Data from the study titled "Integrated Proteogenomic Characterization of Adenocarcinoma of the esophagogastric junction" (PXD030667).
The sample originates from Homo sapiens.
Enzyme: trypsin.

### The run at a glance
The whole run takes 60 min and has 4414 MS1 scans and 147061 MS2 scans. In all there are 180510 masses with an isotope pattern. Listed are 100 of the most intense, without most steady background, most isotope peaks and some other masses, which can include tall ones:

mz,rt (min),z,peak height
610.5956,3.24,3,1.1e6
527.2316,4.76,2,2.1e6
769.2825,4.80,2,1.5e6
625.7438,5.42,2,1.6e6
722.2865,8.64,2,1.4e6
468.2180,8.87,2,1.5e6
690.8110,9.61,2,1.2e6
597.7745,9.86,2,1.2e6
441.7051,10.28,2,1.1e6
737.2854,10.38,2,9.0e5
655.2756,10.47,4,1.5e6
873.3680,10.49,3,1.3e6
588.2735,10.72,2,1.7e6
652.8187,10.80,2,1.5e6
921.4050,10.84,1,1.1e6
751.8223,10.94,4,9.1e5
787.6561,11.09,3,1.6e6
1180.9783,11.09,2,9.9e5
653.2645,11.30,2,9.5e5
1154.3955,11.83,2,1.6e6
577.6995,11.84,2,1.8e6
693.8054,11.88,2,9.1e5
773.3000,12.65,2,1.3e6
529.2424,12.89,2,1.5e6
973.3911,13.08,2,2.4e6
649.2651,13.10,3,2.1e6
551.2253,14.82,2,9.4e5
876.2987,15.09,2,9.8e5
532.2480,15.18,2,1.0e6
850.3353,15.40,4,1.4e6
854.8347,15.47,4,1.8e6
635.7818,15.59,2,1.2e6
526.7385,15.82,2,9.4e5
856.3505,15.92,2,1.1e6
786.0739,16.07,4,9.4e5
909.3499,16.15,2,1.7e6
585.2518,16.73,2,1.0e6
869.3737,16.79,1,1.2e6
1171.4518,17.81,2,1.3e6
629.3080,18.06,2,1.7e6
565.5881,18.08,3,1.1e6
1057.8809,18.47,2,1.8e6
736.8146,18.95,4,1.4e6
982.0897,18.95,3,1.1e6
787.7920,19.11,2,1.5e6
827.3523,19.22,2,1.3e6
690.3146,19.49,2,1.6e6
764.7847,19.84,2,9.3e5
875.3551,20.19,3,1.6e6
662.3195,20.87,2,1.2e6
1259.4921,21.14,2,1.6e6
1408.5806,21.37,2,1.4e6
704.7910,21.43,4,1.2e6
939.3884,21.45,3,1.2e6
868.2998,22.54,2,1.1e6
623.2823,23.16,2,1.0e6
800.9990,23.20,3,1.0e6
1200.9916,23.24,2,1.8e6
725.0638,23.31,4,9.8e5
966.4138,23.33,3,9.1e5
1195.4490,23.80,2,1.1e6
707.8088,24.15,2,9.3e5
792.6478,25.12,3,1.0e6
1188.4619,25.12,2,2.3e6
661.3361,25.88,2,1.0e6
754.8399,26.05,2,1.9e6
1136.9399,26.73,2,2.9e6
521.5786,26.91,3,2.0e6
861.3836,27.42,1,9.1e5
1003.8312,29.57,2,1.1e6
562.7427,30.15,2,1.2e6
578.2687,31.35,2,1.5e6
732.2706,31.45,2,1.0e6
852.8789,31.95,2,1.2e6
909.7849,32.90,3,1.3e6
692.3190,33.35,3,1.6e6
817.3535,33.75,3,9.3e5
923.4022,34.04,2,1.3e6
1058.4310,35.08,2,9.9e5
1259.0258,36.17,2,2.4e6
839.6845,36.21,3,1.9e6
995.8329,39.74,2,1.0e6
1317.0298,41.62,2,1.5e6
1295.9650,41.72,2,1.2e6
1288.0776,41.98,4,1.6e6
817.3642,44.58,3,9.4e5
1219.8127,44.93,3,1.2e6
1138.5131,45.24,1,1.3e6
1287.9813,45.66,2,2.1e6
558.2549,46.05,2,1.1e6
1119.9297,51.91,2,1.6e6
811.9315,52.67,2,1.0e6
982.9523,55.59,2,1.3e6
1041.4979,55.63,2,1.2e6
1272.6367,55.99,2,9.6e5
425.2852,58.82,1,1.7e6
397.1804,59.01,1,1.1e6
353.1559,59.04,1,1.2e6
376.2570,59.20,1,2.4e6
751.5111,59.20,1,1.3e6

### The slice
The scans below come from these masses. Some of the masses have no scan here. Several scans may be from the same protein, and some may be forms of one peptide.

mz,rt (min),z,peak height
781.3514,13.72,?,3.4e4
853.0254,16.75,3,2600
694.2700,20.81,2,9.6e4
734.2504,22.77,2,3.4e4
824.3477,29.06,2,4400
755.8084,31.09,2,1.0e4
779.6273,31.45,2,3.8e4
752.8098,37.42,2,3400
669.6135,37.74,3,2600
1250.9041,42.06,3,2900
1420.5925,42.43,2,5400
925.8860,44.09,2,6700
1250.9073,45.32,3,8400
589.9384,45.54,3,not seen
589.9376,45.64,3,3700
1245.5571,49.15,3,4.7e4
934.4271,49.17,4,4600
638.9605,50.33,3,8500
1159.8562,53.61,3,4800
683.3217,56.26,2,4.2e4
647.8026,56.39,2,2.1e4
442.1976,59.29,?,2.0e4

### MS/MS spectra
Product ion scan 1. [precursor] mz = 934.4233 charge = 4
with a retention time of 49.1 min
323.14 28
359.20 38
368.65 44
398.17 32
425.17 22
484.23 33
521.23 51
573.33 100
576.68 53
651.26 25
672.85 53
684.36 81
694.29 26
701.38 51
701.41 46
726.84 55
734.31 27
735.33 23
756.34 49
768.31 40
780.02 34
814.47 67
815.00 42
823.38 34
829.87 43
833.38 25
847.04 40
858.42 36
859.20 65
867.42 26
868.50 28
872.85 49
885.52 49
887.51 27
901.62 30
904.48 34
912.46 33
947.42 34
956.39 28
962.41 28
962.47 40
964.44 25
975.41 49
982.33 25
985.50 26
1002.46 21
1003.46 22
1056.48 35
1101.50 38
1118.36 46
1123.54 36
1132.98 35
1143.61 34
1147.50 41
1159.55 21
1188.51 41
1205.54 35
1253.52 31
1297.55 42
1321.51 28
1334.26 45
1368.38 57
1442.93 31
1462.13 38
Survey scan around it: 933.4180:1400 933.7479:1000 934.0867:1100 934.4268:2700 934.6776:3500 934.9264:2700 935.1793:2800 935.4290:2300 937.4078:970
Interpretation: EKEPSY[Phospho]PMPVQETQAPESPGENSEQALQTLSPR
Posterior probability: 40%
Lower-ranked matches: EKEPS[Phospho]YPMPVQETQAPESPGENSEQALQTLSPR 15%; something else 45%
The peaks do not settle the modification site.
Ion assignments for the first candidate: 573.33 = y5 | 684.36 = y6-NH3 | 814.47 = y7 | 701.38 = y6 | 885.52 = y8 | 359.20 = a3 | 484.23 = b4 | 1253.52 = b22++ | 868.50 = y8-NH3

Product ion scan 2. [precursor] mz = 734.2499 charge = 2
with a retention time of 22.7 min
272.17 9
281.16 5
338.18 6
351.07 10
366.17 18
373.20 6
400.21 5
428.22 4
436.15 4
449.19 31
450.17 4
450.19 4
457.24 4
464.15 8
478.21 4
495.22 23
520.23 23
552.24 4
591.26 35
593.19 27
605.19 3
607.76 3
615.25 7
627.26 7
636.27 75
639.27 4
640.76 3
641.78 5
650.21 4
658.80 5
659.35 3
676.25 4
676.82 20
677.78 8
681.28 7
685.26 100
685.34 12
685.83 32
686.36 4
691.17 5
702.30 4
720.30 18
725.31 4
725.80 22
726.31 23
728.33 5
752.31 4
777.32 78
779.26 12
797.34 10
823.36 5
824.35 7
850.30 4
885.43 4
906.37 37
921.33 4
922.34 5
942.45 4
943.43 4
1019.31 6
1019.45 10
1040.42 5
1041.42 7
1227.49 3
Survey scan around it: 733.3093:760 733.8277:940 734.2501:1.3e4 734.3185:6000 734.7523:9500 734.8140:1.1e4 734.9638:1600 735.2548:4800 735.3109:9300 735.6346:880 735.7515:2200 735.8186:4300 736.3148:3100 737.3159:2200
Interpretation: GS[Phospho]GS[Phospho]LEGEAAGC[Carbamidomethyl]GR
Posterior probability: 99%
Ion assignments: 685.26 = prec-H3PO4++ | 777.32 = y8 | 906.37 = y9 | 591.26 = y6 | 449.19 = y4 | 593.19 = b6-H3PO4 | 520.23 = y5 | 720.30 = y7 | 779.26 = b8-H3PO4 | 351.07 = b4-H3PO4 | 1019.45 = y10 | 464.15 = b5-H3PO4 | 1019.31 = b10 | 922.34 = b10-H3PO4 isotope | 691.17 = b6 | 921.33 = b10-H3PO4 | 850.30 = b9-H3PO4 | 702.30 = y7-H2O | 650.21 = b7-H3PO4

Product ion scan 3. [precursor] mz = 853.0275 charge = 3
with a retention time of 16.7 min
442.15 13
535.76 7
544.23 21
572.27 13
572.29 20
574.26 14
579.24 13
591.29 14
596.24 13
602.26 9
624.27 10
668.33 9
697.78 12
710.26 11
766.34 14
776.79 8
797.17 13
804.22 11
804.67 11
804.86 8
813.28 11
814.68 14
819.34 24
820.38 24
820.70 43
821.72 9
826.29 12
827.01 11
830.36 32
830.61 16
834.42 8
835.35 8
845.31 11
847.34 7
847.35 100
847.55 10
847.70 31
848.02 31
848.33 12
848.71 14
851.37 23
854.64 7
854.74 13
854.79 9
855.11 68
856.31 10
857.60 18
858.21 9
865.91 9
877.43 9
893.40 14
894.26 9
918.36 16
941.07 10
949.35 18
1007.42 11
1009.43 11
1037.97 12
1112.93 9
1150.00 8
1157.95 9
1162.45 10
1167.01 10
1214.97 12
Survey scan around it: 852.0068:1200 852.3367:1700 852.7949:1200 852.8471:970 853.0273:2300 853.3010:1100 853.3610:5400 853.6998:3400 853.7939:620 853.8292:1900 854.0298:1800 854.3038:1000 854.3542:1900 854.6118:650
Interpretation: KDQGDGEDSRS[Phospho]PEAATEGGAGEVSK
Posterior probability: 75%
Lower-ranked matches: KDQGDGEDS[Phospho]RSPEAATEGGAGEVSK 10%; something else 15%
The peaks do not settle the modification site.
Ion assignments for the first candidate: 847.35 = prec-NH3+++ | 820.38 = prec-H3PO4+++ | 544.23 = b5 | 572.29 = y6-H2O | 918.36 = b17-H2O++ | 579.24 = b11-H3PO4++ | 1214.97 = y24++ | 1007.42 = y20++ | 845.31 = b8 | 1162.45 = b23++ | 1112.93 = b22++ | 804.86 = y16-NH3++ | 776.79 = b14++

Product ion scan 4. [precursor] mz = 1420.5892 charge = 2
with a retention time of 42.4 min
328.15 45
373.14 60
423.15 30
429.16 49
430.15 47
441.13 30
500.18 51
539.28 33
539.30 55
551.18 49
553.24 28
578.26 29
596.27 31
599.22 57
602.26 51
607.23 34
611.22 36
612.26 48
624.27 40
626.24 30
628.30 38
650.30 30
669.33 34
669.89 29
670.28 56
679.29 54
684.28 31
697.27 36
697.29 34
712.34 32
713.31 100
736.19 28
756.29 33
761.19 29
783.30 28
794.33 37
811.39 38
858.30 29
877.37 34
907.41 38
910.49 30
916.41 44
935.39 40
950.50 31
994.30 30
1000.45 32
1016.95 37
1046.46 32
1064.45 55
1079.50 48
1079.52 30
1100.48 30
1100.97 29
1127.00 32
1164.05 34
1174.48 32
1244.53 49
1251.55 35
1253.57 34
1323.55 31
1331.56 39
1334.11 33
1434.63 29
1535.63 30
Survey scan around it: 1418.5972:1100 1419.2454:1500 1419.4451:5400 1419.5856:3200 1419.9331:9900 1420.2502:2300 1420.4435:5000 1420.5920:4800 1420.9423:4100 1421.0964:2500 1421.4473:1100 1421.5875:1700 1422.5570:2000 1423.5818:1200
Interpretation: NEETPAAPTPAGATGGS[Phospho]SAWLDSSSENR
Posterior probability: 70%
Lower-ranked matches: NEETPAAPTPAGATGGSS[Phospho]AWLDSSSENR 15%; something else 15%
The peaks do not settle the modification site.
Ion assignments for the first candidate: 713.31 = b7 | 373.14 = b3 | 1064.45 = y21++ | 679.29 = y6 | 1079.50 = b11 | 916.41 = y19-H3PO4++ | 624.27 = b6-H2O | 907.41 = y8 | 794.33 = y7 | 1251.55 = y11 | 1127.00 = y23-NH3++ | 1434.63 = y14-H3PO4

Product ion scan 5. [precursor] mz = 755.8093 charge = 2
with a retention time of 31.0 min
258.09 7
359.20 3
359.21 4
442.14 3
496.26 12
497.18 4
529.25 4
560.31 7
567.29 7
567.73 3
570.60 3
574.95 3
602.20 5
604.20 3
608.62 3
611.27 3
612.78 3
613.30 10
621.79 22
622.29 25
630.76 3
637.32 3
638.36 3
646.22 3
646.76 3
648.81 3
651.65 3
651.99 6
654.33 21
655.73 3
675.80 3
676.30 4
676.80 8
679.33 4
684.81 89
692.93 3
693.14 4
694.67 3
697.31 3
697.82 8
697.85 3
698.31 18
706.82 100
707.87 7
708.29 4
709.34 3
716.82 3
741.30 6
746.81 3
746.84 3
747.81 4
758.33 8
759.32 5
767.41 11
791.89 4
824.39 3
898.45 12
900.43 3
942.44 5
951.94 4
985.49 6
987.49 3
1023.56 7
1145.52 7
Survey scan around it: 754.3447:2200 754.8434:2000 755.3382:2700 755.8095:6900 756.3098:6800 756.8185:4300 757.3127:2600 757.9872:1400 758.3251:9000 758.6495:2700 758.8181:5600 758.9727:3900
Interpretation: TS[Phospho]PC[Carbamidomethyl]SMISAHSPR
Posterior probability: 80%
Lower-ranked matches: T[Phospho]SPC[Carbamidomethyl]SMISAHSPR 20%
The peaks do not settle the modification site.
Ion assignments for the first candidate: 706.82 = prec-H3PO4++ | 622.29 = y11++ isotope | 621.79 = y11++ | 654.33 = y6 | 898.45 = y8 | 496.26 = y4 | 767.41 = y7 | 1145.52 = y10 | 567.29 = y5 | 985.49 = y9 | 759.32 = b7-H3PO4 | 359.21 = y3 | 746.81 = prec-H2O++ | 612.78 = y11-H2O++

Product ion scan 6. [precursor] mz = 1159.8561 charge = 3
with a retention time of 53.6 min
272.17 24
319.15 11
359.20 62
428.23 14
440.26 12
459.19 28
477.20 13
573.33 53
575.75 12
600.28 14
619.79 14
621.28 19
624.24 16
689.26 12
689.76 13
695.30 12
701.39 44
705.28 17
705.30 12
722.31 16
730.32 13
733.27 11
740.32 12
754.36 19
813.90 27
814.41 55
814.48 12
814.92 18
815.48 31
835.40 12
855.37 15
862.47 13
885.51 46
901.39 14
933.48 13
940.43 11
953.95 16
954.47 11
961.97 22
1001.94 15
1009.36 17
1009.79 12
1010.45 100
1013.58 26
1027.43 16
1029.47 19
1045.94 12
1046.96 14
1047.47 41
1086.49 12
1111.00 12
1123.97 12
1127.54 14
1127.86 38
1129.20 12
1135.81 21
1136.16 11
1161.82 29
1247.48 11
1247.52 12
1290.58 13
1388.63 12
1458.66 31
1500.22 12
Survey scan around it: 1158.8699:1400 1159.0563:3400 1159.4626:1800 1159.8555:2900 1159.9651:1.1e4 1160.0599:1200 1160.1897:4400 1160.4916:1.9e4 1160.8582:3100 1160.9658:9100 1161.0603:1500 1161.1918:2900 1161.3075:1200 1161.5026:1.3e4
Interpretation: EPSYPMPVQETQAPES[Phospho]PGENSEQALQTLSPR
Posterior probability: 85%
Lower-ranked matches: EPSYPMPVQETQAPESPGENS[Phospho]EQALQTLSPR 5%
The peaks do not settle the modification site.
Ion assignments for the first candidate: 1010.45 = y18++ | 359.20 = y3 | 573.33 = y5 | 885.51 = y8 | 701.39 = y6 | 1458.66 = b13 | 459.19 = b4-H2O | 813.90 = y15++ | 1013.58 = y9 | 272.17 = y2 | 1029.47 = b9 | 1001.94 = y18-NH3++ | 477.20 = b4 | 814.48 = y7

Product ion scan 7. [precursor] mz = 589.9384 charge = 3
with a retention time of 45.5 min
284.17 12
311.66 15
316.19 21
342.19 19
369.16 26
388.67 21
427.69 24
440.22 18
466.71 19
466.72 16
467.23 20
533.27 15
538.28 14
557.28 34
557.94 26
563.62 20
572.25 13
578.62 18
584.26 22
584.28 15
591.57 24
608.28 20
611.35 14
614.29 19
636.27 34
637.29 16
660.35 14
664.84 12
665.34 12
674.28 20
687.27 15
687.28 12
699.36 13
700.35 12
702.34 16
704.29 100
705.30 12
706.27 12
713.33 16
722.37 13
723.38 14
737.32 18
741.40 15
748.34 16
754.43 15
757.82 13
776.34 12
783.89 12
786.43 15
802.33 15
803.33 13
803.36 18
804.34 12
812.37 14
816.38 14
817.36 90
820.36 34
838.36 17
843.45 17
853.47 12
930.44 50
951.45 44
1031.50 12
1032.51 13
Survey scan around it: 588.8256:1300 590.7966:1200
Interpretation: SGKS[Phospho]PVTTLLEC[Carbamidomethyl]MHK
Posterior probability: 98%
Ion assignments: 704.29 = y5 | 817.36 = y6 | 930.44 = y7 | 951.45 = b9 | 636.27 = b6 | 557.28 = prec-H3PO4+++ | 820.36 = b8-H2O | 369.16 = b7++ | 584.26 = prec-NH3+++ | 316.19 = int(TTL) | 608.28 = a6 | 467.23 = b9-H2O++ | 737.32 = b7 | 803.36 = y13-H2O++ | 838.36 = b8 | 748.34 = y12++ | 802.33 = b14-H2O++ | 687.27 = y5-NH3 | 812.37 = y13++ | 699.36 = y12-H3PO4++ | 1032.51 = y8 isotope | 665.34 = y11++ isotope | 853.47 = b9-H3PO4 | 1031.50 = y8 | 284.17 = y2 | 664.84 = y11++

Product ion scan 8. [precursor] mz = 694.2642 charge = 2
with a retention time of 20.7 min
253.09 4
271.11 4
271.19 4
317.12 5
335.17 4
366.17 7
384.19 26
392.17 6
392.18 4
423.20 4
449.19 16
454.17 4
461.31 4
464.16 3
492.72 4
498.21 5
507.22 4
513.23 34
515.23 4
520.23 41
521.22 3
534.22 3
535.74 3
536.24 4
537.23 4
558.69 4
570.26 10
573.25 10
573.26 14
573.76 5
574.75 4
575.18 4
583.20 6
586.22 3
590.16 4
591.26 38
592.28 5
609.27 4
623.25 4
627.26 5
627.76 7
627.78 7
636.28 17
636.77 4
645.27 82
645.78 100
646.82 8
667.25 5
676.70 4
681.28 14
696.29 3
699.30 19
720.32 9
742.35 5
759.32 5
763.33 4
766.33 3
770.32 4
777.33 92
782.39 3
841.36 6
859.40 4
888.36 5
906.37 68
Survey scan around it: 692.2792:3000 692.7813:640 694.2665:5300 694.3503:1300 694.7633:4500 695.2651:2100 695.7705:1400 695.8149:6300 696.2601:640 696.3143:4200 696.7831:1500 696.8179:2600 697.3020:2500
Relative to scan 2, this peptide measures about 79.97 Da lighter. Recurring here: that scan's y4, y5, y6, y7, y8 and y9.
Interpretation: GSGS[Phospho]LEGEAAGC[Carbamidomethyl]GR
Posterior probability: 90%
Lower-ranked matches: GS[Phospho]GSLEGEAAGC[Carbamidomethyl]GR 5%
The peaks do not settle the modification site.
Ion assignments for the first candidate: 645.78 = prec-H3PO4++ isotope | 777.33 = y8 | 645.27 = prec-H3PO4++ | 906.37 = y9 | 520.23 = y5 | 591.26 = y6 | 513.23 = b6-H3PO4 | 384.19 = b5-H3PO4 | 699.30 = b8-H3PO4 | 449.19 = y4 | 570.26 = b7-H3PO4 | 573.25 = y12-H3PO4++ | 720.32 = y7 | 841.36 = b10-H3PO4 | 392.17 = y3 | 759.32 = y8-H2O | 888.36 = y9-H2O | 271.11 = b4-H3PO4 | 770.32 = b9-H3PO4 | 464.16 = b5-H2O

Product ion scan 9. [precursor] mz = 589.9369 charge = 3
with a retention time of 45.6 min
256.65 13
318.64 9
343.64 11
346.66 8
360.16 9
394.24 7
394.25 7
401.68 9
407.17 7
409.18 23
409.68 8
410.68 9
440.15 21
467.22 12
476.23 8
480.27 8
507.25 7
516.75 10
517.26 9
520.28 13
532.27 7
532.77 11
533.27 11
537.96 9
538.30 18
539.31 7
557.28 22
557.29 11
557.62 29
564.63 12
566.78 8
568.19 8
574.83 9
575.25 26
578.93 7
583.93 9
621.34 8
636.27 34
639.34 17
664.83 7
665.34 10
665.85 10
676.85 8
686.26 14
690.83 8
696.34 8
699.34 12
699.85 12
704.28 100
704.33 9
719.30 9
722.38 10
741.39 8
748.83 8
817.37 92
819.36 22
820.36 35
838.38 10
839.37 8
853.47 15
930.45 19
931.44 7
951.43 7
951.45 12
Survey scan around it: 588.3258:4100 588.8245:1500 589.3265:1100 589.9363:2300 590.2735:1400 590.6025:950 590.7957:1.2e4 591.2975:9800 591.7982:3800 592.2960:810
The same precursor as scan 7 and at about the same time. Shared peaks include that scan's b6, b9, y5, y6, y7 and y11++.
Interpretation: SGKS[Phospho]PVTTLLEC[Carbamidomethyl]MHK
Posterior probability: 95%
Ion assignments: 704.28 = y5 | 817.37 = y6 | 820.36 = b8-H2O | 636.27 = b6 | 575.25 = y4 | 409.18 = y6++ | 557.28 = prec-H3PO4+++ | 440.15 = b4 | 930.45 = y7 | 538.30 = b6-H3PO4 | 639.34 = b7-H3PO4 | 853.47 = b9-H3PO4 | 686.26 = y5-H2O | 467.22 = b9-H2O++ | 951.45 = b9 | 699.34 = y12-H3PO4++ | 343.64 = y5-H2O++ | 532.77 = b10++ | 838.38 = b8 | 360.16 = b7-H2O++ | 583.93 = prec-H2O+++ | 719.30 = b7-H2O | 318.64 = b6++ | 410.68 = b8-H2O++ | 476.23 = b9++ | 566.78 = y9++ | 664.83 = y11++ | 507.25 = y8-H2O++

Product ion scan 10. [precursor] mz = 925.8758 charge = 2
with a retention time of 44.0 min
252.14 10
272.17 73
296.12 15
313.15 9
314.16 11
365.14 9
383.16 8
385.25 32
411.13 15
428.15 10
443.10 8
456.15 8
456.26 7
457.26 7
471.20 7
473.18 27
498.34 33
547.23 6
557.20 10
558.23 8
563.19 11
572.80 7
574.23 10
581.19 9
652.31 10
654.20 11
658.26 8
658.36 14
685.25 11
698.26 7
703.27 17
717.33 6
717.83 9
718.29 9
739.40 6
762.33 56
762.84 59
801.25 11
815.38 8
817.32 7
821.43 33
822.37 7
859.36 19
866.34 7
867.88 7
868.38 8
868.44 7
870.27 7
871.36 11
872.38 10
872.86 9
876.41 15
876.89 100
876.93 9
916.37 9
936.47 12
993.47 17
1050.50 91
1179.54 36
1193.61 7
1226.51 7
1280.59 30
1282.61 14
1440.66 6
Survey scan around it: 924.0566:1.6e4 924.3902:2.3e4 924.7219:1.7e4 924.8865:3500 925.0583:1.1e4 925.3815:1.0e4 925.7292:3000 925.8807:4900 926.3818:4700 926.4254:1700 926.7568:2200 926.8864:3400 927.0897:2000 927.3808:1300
Interpretation: TQT[Phospho]C[Carbamidomethyl]TEGGDYC[Carbamidomethyl]LIPR
Posterior probability: 80%
Lower-ranked matches: T[Phospho]QTC[Carbamidomethyl]TEGGDYC[Carbamidomethyl]LIPR 15%
The peaks do not settle the modification site.
Ion assignments for the first candidate: 876.89 = prec-H3PO4++ | 1050.50 = y9 | 272.17 = y2 | 762.84 = y13-H3PO4++ isotope | 762.33 = y13-H3PO4++ | 1179.54 = y10 | 498.34 = y4 | 821.43 = y6 | 385.25 = y3 | 1280.59 = y11 | 473.18 = b4-H3PO4 | 703.27 = b6-H3PO4 | 993.47 = y8 | 411.13 = b3 | 658.36 = y5 | 936.47 = y7 | 801.25 = b6 | 654.20 = b5-H2O | 574.23 = b5-H3PO4 | 313.15 = b3-H3PO4 | 443.10 = int(T[Phospho]C[Carbamidomethyl]T) | 866.34 = y14-H2O++ | 817.32 = b8-H3PO4

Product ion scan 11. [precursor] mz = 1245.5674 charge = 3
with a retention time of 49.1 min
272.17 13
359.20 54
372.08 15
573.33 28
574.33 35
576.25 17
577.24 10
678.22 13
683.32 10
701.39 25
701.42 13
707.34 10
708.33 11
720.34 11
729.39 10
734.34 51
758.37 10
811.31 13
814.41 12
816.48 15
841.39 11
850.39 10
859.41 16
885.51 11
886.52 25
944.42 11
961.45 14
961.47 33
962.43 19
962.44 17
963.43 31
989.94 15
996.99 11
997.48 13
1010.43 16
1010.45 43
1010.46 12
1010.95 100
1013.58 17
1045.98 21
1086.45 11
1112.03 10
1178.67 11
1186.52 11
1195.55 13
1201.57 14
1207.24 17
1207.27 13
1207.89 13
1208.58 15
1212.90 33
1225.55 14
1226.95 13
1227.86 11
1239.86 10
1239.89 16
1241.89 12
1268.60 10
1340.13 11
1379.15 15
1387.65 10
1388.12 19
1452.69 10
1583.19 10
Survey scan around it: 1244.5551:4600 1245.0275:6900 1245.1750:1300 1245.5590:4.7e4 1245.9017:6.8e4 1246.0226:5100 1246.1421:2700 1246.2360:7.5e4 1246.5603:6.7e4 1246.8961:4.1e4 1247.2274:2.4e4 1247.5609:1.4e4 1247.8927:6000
Interpretation: EKEPSYPMPVQETQAPES[Phospho]PGENSEQALQTLSPR
Posterior probability: 45%
Lower-ranked matches: EKEPSYPMPVQETQAPESPGENS[Phospho]EQALQTLSPR 40%
The peaks do not settle the modification site.
Ion assignments for the first candidate: 1010.95 = y18++ isotope | 359.20 = y3 | 734.34 = b6 | 1010.45 = y18++ | 961.47 = y18-H3PO4++ | 1212.90 = prec-H3PO4+++ | 573.33 = y5 | 701.39 = y6 | 1045.98 = y19++ | 962.43 = b8 | 576.25 = int(PSYPM) | 962.44 = b17-H2O++ | 1013.58 = y9 | 1239.89 = prec-NH3+++ | 272.17 = y2 | 708.33 = b12++ | 944.42 = b8-H2O | 996.99 = y19-H3PO4++ | 885.51 = y8 | 1268.60 = b11-H2O

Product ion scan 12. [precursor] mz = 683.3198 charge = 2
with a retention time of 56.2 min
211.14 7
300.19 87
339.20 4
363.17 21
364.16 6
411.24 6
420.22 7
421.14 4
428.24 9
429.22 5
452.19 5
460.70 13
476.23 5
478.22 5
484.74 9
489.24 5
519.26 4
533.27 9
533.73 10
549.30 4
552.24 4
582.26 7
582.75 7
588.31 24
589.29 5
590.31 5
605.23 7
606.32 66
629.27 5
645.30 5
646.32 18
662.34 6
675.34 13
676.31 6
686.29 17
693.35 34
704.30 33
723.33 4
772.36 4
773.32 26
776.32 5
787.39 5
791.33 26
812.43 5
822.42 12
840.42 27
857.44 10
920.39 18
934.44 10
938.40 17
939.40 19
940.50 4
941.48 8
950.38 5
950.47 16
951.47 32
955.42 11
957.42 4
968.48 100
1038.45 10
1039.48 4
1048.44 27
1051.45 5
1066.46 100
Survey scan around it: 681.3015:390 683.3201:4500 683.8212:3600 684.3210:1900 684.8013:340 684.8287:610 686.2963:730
Interpretation: GPVS[Phospho]PSVSFQPLA
Posterior probability: 95%
Ion assignments: 968.48 = b10-H3PO4 | 1066.46 = b10 | 300.19 = y3 | 606.32 = b7-H3PO4 | 693.35 = b8-H3PO4 | 704.30 = b7 | 1048.44 = b10-H2O | 840.42 = b9-H3PO4 | 773.32 = b8-H2O | 791.33 = b8 | 939.40 = b9 isotope | 646.32 = int(PSVSFQ) | 920.39 = b9-H2O | 686.29 = b7-H2O | 938.40 = b9 | 428.24 = y4 | 420.22 = b5-H3PO4 | 605.23 = b6 | 211.14 = int(PL) | 676.31 = a7 | 662.34 = y6 | 421.14 = b4

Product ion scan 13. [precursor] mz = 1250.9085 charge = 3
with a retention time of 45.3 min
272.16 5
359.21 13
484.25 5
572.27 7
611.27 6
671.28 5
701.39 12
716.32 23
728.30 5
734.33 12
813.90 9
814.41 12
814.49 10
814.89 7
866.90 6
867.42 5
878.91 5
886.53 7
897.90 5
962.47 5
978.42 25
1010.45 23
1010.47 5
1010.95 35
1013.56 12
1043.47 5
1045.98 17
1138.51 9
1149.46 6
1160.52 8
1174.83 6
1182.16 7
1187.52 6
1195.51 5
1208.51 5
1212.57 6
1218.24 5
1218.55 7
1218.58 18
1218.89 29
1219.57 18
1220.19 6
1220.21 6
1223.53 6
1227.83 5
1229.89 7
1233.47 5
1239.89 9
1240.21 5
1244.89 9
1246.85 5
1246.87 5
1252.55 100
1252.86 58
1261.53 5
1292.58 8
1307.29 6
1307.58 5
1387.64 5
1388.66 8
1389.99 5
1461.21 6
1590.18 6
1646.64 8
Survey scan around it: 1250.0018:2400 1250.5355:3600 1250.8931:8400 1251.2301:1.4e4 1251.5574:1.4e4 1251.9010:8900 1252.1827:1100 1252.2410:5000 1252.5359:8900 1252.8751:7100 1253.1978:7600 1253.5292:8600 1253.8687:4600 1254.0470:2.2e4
Against scan 6, this peptide measures about 273.16 Da heavier. Recurring here: scan 6's y3, y6, y7, y9, y15++ and y18++.
Interpretation: EKEPSYPM[Oxidation]PVQETQAPES[Phospho]PGENSEQALQTLSPR
Posterior probability: 80%
Lower-ranked matches: EKEPSYPM[Oxidation]PVQETQAPESPGENS[Phospho]EQALQTLSPR 5%
The peaks do not settle the modification site.
Ion assignments for the first candidate: 1010.95 = y18++ isotope | 978.42 = b8 | 716.32 = b12++ | 1010.45 = y18++ | 1218.58 = prec-H3PO4+++ isotope | 1045.98 = y19++ | 359.21 = y3 | 1013.56 = y9 | 734.33 = b6 | 814.41 = y15++ isotope | 701.39 = y6 | 814.49 = y7 | 813.90 = y15++ | 1244.89 = prec-H2O+++ | 1160.52 = y21++ | 484.25 = b4 | 1218.24 = prec-H3PO4+++ | 1261.53 = b22++ | 1195.51 = b21-H2O++

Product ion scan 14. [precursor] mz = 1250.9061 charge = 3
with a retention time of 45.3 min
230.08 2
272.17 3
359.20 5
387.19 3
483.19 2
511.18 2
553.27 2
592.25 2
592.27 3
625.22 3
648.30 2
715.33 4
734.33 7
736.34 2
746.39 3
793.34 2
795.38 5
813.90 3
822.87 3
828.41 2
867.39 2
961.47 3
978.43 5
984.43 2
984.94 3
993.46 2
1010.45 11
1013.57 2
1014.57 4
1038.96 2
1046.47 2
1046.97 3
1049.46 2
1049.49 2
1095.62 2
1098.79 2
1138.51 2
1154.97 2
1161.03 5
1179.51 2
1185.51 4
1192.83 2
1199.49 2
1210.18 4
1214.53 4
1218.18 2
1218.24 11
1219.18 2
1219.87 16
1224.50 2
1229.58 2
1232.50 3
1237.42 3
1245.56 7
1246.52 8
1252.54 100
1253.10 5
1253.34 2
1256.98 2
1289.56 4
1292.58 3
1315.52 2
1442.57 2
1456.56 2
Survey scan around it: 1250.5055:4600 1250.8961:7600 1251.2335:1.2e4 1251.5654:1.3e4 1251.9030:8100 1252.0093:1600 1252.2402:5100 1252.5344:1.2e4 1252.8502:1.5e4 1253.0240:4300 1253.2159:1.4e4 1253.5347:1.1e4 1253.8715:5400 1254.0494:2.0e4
Against scan 6, the neutral mass is about 273.15 Da heavier. Recurring here: that scan's y2, y3, y9, y15++ and y18++.
Interpretation: EKEPSYPM[Oxidation]PVQETQAPES[Phospho]PGENSEQALQTLSPR
Posterior probability: 80%
Lower-ranked matches: EKEPSYPM[Oxidation]PVQETQAPESPGENS[Phospho]EQALQTLSPR 5%
The peaks do not settle the modification site.
Ion assignments for the first candidate: 1010.45 = y18++ | 1218.24 = prec-H3PO4+++ | 734.33 = b6 | 359.20 = y3 | 978.43 = b8 | 813.90 = y15++ | 961.47 = y18-H3PO4++ | 272.17 = y2 | 387.19 = b3 | 553.27 = b5-H2O | 1013.57 = y9

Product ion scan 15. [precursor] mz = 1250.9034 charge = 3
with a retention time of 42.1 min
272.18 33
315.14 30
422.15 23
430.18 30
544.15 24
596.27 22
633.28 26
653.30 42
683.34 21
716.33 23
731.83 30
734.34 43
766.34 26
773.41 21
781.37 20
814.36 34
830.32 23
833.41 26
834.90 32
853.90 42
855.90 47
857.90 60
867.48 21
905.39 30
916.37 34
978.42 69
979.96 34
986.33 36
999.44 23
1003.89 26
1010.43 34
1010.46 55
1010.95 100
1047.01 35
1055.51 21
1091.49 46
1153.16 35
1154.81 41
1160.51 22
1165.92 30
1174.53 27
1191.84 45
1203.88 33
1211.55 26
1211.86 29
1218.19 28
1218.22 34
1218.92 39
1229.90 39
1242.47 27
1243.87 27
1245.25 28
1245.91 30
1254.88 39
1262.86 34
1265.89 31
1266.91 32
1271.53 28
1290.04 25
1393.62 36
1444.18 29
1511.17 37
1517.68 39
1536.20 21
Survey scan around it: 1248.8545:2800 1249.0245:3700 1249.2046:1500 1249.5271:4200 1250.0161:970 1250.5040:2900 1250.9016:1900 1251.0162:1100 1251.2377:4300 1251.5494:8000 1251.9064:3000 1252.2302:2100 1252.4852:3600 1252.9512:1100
Interpretation: EKEPSYPM[Oxidation]PVQETQAPESPGENSEQALQTLS[Phospho]PR
Posterior probability: 80%
Lower-ranked matches: EKEPSYPM[Oxidation]PVQETQAPESPGENSEQALQT[Phospho]LSPR 10%
The peaks do not settle the modification site.
Ion assignments for the first candidate: 978.42 = b8 | 857.90 = b15-NH3++ | 1010.46 = y18++ | 1091.49 = b20-NH3++ | 734.34 = b6 | 853.90 = y15++ | 653.30 = y5 | 1393.62 = b25++ | 814.36 = b7-NH3 | 1218.22 = prec-H3PO4+++ | 1245.25 = prec-NH3+++ | 1174.53 = b10 | 716.33 = b12++ | 1160.51 = y21++ | 683.34 = int(PVQETQ) | 781.37 = y6

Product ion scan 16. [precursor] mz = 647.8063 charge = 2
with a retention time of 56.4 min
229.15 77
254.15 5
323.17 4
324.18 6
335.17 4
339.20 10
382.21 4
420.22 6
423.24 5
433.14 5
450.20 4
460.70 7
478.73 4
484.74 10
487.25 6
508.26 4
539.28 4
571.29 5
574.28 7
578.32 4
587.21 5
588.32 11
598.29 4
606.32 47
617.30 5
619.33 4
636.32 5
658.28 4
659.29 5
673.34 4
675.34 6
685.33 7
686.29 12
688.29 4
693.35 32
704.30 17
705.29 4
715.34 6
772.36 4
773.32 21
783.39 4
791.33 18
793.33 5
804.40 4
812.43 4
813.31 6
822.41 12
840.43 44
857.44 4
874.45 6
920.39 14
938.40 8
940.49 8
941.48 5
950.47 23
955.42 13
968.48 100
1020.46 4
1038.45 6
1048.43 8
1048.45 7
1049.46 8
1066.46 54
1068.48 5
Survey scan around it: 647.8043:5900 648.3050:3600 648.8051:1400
Against scan 12, this peptide measures about 71.03 Da lighter. Shared peaks include scan 12's b7, b8, b9 and b10.
Interpretation: GPVS[Phospho]PSVSFQPL
Posterior probability: 95%
Ion assignments: 968.48 = b10-H3PO4 | 229.15 = y2 | 1066.46 = b10 | 606.32 = b7-H3PO4 | 840.43 = b9-H3PO4 | 693.35 = b8-H3PO4 | 773.32 = b8-H2O | 791.33 = b8 | 704.30 = b7 | 920.39 = b9-H2O | 686.29 = b7-H2O | 339.20 = y3-H2O | 938.40 = b9 | 1049.46 = b10-H2O isotope | 574.28 = y5-NH3 | 1048.45 = b10-H2O | 420.22 = b5-H3PO4 | 874.45 = y8 | 487.25 = y4-NH3 | 1038.45 = a10 | 587.21 = b6-H2O | 254.15 = b3 | 857.44 = y8-NH3 | 323.17 = b4-H3PO4

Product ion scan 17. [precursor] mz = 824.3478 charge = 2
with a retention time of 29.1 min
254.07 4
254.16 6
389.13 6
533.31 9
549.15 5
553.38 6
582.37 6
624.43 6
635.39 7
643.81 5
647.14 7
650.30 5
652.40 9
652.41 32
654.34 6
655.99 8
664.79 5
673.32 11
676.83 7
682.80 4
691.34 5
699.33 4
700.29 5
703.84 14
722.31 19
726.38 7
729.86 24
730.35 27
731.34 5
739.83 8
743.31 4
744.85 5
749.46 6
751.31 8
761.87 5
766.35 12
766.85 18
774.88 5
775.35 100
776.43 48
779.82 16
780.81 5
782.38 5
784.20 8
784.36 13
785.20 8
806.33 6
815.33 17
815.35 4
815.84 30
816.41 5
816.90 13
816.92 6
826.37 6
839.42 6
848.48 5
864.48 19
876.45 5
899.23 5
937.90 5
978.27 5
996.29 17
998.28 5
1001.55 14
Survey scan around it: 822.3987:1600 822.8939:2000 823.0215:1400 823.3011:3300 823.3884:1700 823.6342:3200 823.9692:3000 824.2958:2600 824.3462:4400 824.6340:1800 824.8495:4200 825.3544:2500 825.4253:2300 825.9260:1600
Interpretation: RPLLTAPDHC[Carbamidomethyl]S[Phospho]DDA
Posterior probability: 99%
Ion assignments: 775.35 = prec-H3PO4++ | 652.41 = b6 | 815.84 = prec-NH3++ | 864.48 = b8 | 722.31 = b12++ | 996.29 = y8 | 815.33 = prec-H2O++ | 779.82 = b13++ | 1001.55 = b9 | 673.32 = b12-H3PO4++ | 784.20 = y6 | 635.39 = b6-NH3 | 647.14 = y5 | 749.46 = b7 | 254.16 = b2 | 389.13 = y4-H3PO4 | 899.23 = y7 | 664.79 = b11++ | 549.15 = y5-H3PO4 | 978.27 = y8-H2O

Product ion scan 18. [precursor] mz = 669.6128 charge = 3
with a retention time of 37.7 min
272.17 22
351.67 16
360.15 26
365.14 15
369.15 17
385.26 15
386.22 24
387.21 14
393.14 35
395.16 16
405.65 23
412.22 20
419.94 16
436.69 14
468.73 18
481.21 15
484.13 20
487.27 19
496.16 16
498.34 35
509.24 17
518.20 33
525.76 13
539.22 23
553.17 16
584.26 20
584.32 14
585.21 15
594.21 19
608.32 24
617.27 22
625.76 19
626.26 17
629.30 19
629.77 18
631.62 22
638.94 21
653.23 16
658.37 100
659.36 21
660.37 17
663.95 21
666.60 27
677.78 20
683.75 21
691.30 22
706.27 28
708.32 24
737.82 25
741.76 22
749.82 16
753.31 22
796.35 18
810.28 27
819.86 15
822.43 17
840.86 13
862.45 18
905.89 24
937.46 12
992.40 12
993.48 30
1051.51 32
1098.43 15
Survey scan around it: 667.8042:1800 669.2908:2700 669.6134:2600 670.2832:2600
Interpretation: RTQTC[Carbamidomethyl]T[Phospho]EGGDYC[Carbamidomethyl]LIPR
Posterior probability: 60%
Lower-ranked matches: RTQT[Phospho]C[Carbamidomethyl]TEGGDYC[Carbamidomethyl]LIPR 35%
The peaks do not settle the modification site.
Ion assignments for the first candidate: 658.37 = y5 | 393.14 = int(GGDY) | 498.34 = y4 | 993.48 = y8 | 706.27 = b12-H3PO4++ | 810.28 = b6-H2O | 386.22 = b3 | 405.65 = b6-H2O++ | 272.17 = y2 | 663.95 = prec-NH3+++ | 487.27 = b4 | 468.73 = y7++ | 626.26 = b11-H3PO4++ | 385.26 = y3 | 585.21 = b10-NH3++ | 525.76 = y9++

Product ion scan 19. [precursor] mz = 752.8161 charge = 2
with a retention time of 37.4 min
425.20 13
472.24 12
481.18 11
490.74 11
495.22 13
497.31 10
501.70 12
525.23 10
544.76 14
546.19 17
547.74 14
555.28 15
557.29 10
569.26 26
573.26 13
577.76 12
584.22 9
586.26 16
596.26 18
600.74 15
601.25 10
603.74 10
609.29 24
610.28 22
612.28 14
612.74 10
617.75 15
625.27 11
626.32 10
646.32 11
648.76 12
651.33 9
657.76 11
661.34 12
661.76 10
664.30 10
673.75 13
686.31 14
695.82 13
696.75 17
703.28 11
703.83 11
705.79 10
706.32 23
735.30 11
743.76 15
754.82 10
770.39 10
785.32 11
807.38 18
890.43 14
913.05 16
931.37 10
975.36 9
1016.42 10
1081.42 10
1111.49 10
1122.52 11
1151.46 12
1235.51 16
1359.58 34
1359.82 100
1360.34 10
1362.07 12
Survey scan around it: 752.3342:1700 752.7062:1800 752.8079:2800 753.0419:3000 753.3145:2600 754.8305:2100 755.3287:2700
Interpretation: TAESQT[Phospho]PTPSATSF
Posterior probability: 50%
Lower-ranked matches: TAESQTPT[Phospho]PSATSF 10%; TAES[Phospho]QTPTPSATSF 10%; something else 30%
The peaks do not settle the modification site.
Ion assignments for the first candidate: 609.29 = y6 | 807.38 = y8 | 1235.51 = b12-NH3 | 890.43 = y9-H3PO4 | 425.20 = y4 | 1151.46 = b11 | 703.83 = prec-H3PO4++ | 975.36 = b9-H2O

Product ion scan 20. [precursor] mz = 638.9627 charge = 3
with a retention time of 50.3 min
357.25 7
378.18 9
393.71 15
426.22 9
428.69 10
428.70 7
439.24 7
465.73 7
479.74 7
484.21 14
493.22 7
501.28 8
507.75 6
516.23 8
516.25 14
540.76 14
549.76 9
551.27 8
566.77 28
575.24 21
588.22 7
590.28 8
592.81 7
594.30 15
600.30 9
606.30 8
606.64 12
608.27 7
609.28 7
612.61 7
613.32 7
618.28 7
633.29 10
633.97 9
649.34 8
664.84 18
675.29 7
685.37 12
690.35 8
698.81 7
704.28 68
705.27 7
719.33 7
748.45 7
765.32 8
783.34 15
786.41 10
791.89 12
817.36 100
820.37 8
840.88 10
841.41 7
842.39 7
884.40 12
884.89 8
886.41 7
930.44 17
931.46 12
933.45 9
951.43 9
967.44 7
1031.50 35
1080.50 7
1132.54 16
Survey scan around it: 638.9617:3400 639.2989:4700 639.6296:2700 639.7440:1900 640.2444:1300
Against scan 7, this peptide measures about 147.07 Da heavier. The peaks in common include that scan's y5, y6, y7, y8 and y11++. Shifted by that mass: scan 7's b6 to 783.34 (b7 here).
Interpretation: FSGKS[Phospho]PVTTLLEC[Carbamidomethyl]MHK
Posterior probability: 95%
Ion assignments: 817.36 = y6 | 704.28 = y5 | 1031.50 = y8 | 566.77 = y9++ | 575.24 = y4 | 664.84 = y11++ | 930.44 = y7 | 1132.54 = y9 | 393.71 = b8-H3PO4++ | 783.34 = b7 | 516.25 = y8++ | 484.21 = b9-H2O++ | 540.76 = b10-H2O++ | 685.37 = b7-H3PO4 | 791.89 = y14-H3PO4++ | 840.88 = y14++ | 786.41 = b8-H3PO4 | 633.29 = prec-NH3+++ | 549.76 = b10++ | 765.32 = b7-H2O | 606.30 = b11++ | 884.89 = b15++ | 1080.50 = b10-H2O | 967.44 = b9-H2O | 493.22 = b9++ | 465.73 = y7++

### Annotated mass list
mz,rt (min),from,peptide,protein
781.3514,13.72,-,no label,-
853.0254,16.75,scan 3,KDQGDGEDSRS[Phospho]PEAATEGGAGEVSK (site uncertain),ARHGAP30
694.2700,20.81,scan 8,GSGS[Phospho]LEGEAAGC[Carbamidomethyl]GR (site uncertain),ARHGAP30
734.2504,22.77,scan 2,GS[Phospho]GS[Phospho]LEGEAAGC[Carbamidomethyl]GR,ARHGAP30
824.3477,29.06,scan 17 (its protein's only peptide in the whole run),RPLLTAPDHC[Carbamidomethyl]S[Phospho]DDA,REXO4 (rests on one peptide)
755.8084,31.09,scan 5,TS[Phospho]PC[Carbamidomethyl]SMISAHSPR (site uncertain),ARHGAP30
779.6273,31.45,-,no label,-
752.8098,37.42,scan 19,TAESQT[Phospho]PTPSATSF (uncertain),"ADAR, if the peptide is right"
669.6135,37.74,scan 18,RTQTC[Carbamidomethyl]T[Phospho]EGGDYC[Carbamidomethyl]LIPR (site uncertain),ARHGAP30
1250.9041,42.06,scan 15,EKEPSYPM[Oxidation]PVQETQAPESPGENSEQALQTLS[Phospho]PR (site uncertain),MAVS
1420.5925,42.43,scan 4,NEETPAAPTPAGATGGS[Phospho]SAWLDSSSENR (site uncertain),MAVS
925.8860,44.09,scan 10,TQT[Phospho]C[Carbamidomethyl]TEGGDYC[Carbamidomethyl]LIPR (site uncertain),ARHGAP30
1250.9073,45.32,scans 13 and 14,EKEPSYPM[Oxidation]PVQETQAPES[Phospho]PGENSEQALQTLSPR (site uncertain),MAVS
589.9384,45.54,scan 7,SGKS[Phospho]PVTTLLEC[Carbamidomethyl]MHK,ADAR
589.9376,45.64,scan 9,SGKS[Phospho]PVTTLLEC[Carbamidomethyl]MHK,ADAR
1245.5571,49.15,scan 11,EKEPSYPMPVQETQAPES[Phospho]PGENSEQALQTLSPR (site uncertain),MAVS
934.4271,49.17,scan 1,EKEPSY[Phospho]PMPVQETQAPESPGENSEQALQTLSPR (only a guess),"MAVS, if the peptide is right"
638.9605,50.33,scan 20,FSGKS[Phospho]PVTTLLEC[Carbamidomethyl]MHK,ADAR
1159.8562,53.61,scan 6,EPSYPMPVQETQAPES[Phospho]PGENSEQALQTLSPR (site uncertain),MAVS
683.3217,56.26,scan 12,GPVS[Phospho]PSVSFQPLA,MAVS
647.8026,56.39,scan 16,GPVS[Phospho]PSVSFQPL,MAVS
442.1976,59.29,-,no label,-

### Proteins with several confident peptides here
- Scans 2, 3, 5, 8, 10 and 18: 5 peptides of Rho GTPase-activating protein 30 (ARHGAP30, Q7Z6I6). These scans cover residues 629-642, 812-836 and 1017-1045 of its 1101 residues.
- Scans 4, 6, 11, 12, 13, 14, 15 and 16: 5 peptides of Mitochondrial antiviral-signaling protein (MAVS, Q7Z434). These scans cover residues 135-167, 219-231 and 385-412 of its 540 residues. Scan 1 may belong here too.
- Scans 7, 9 and 20: 2 peptides of Double-stranded RNA-specific adenosine deaminase (ADAR, P55265). These scans cover residues 610-625 of its 1226 residues. Scan 19 may belong here too.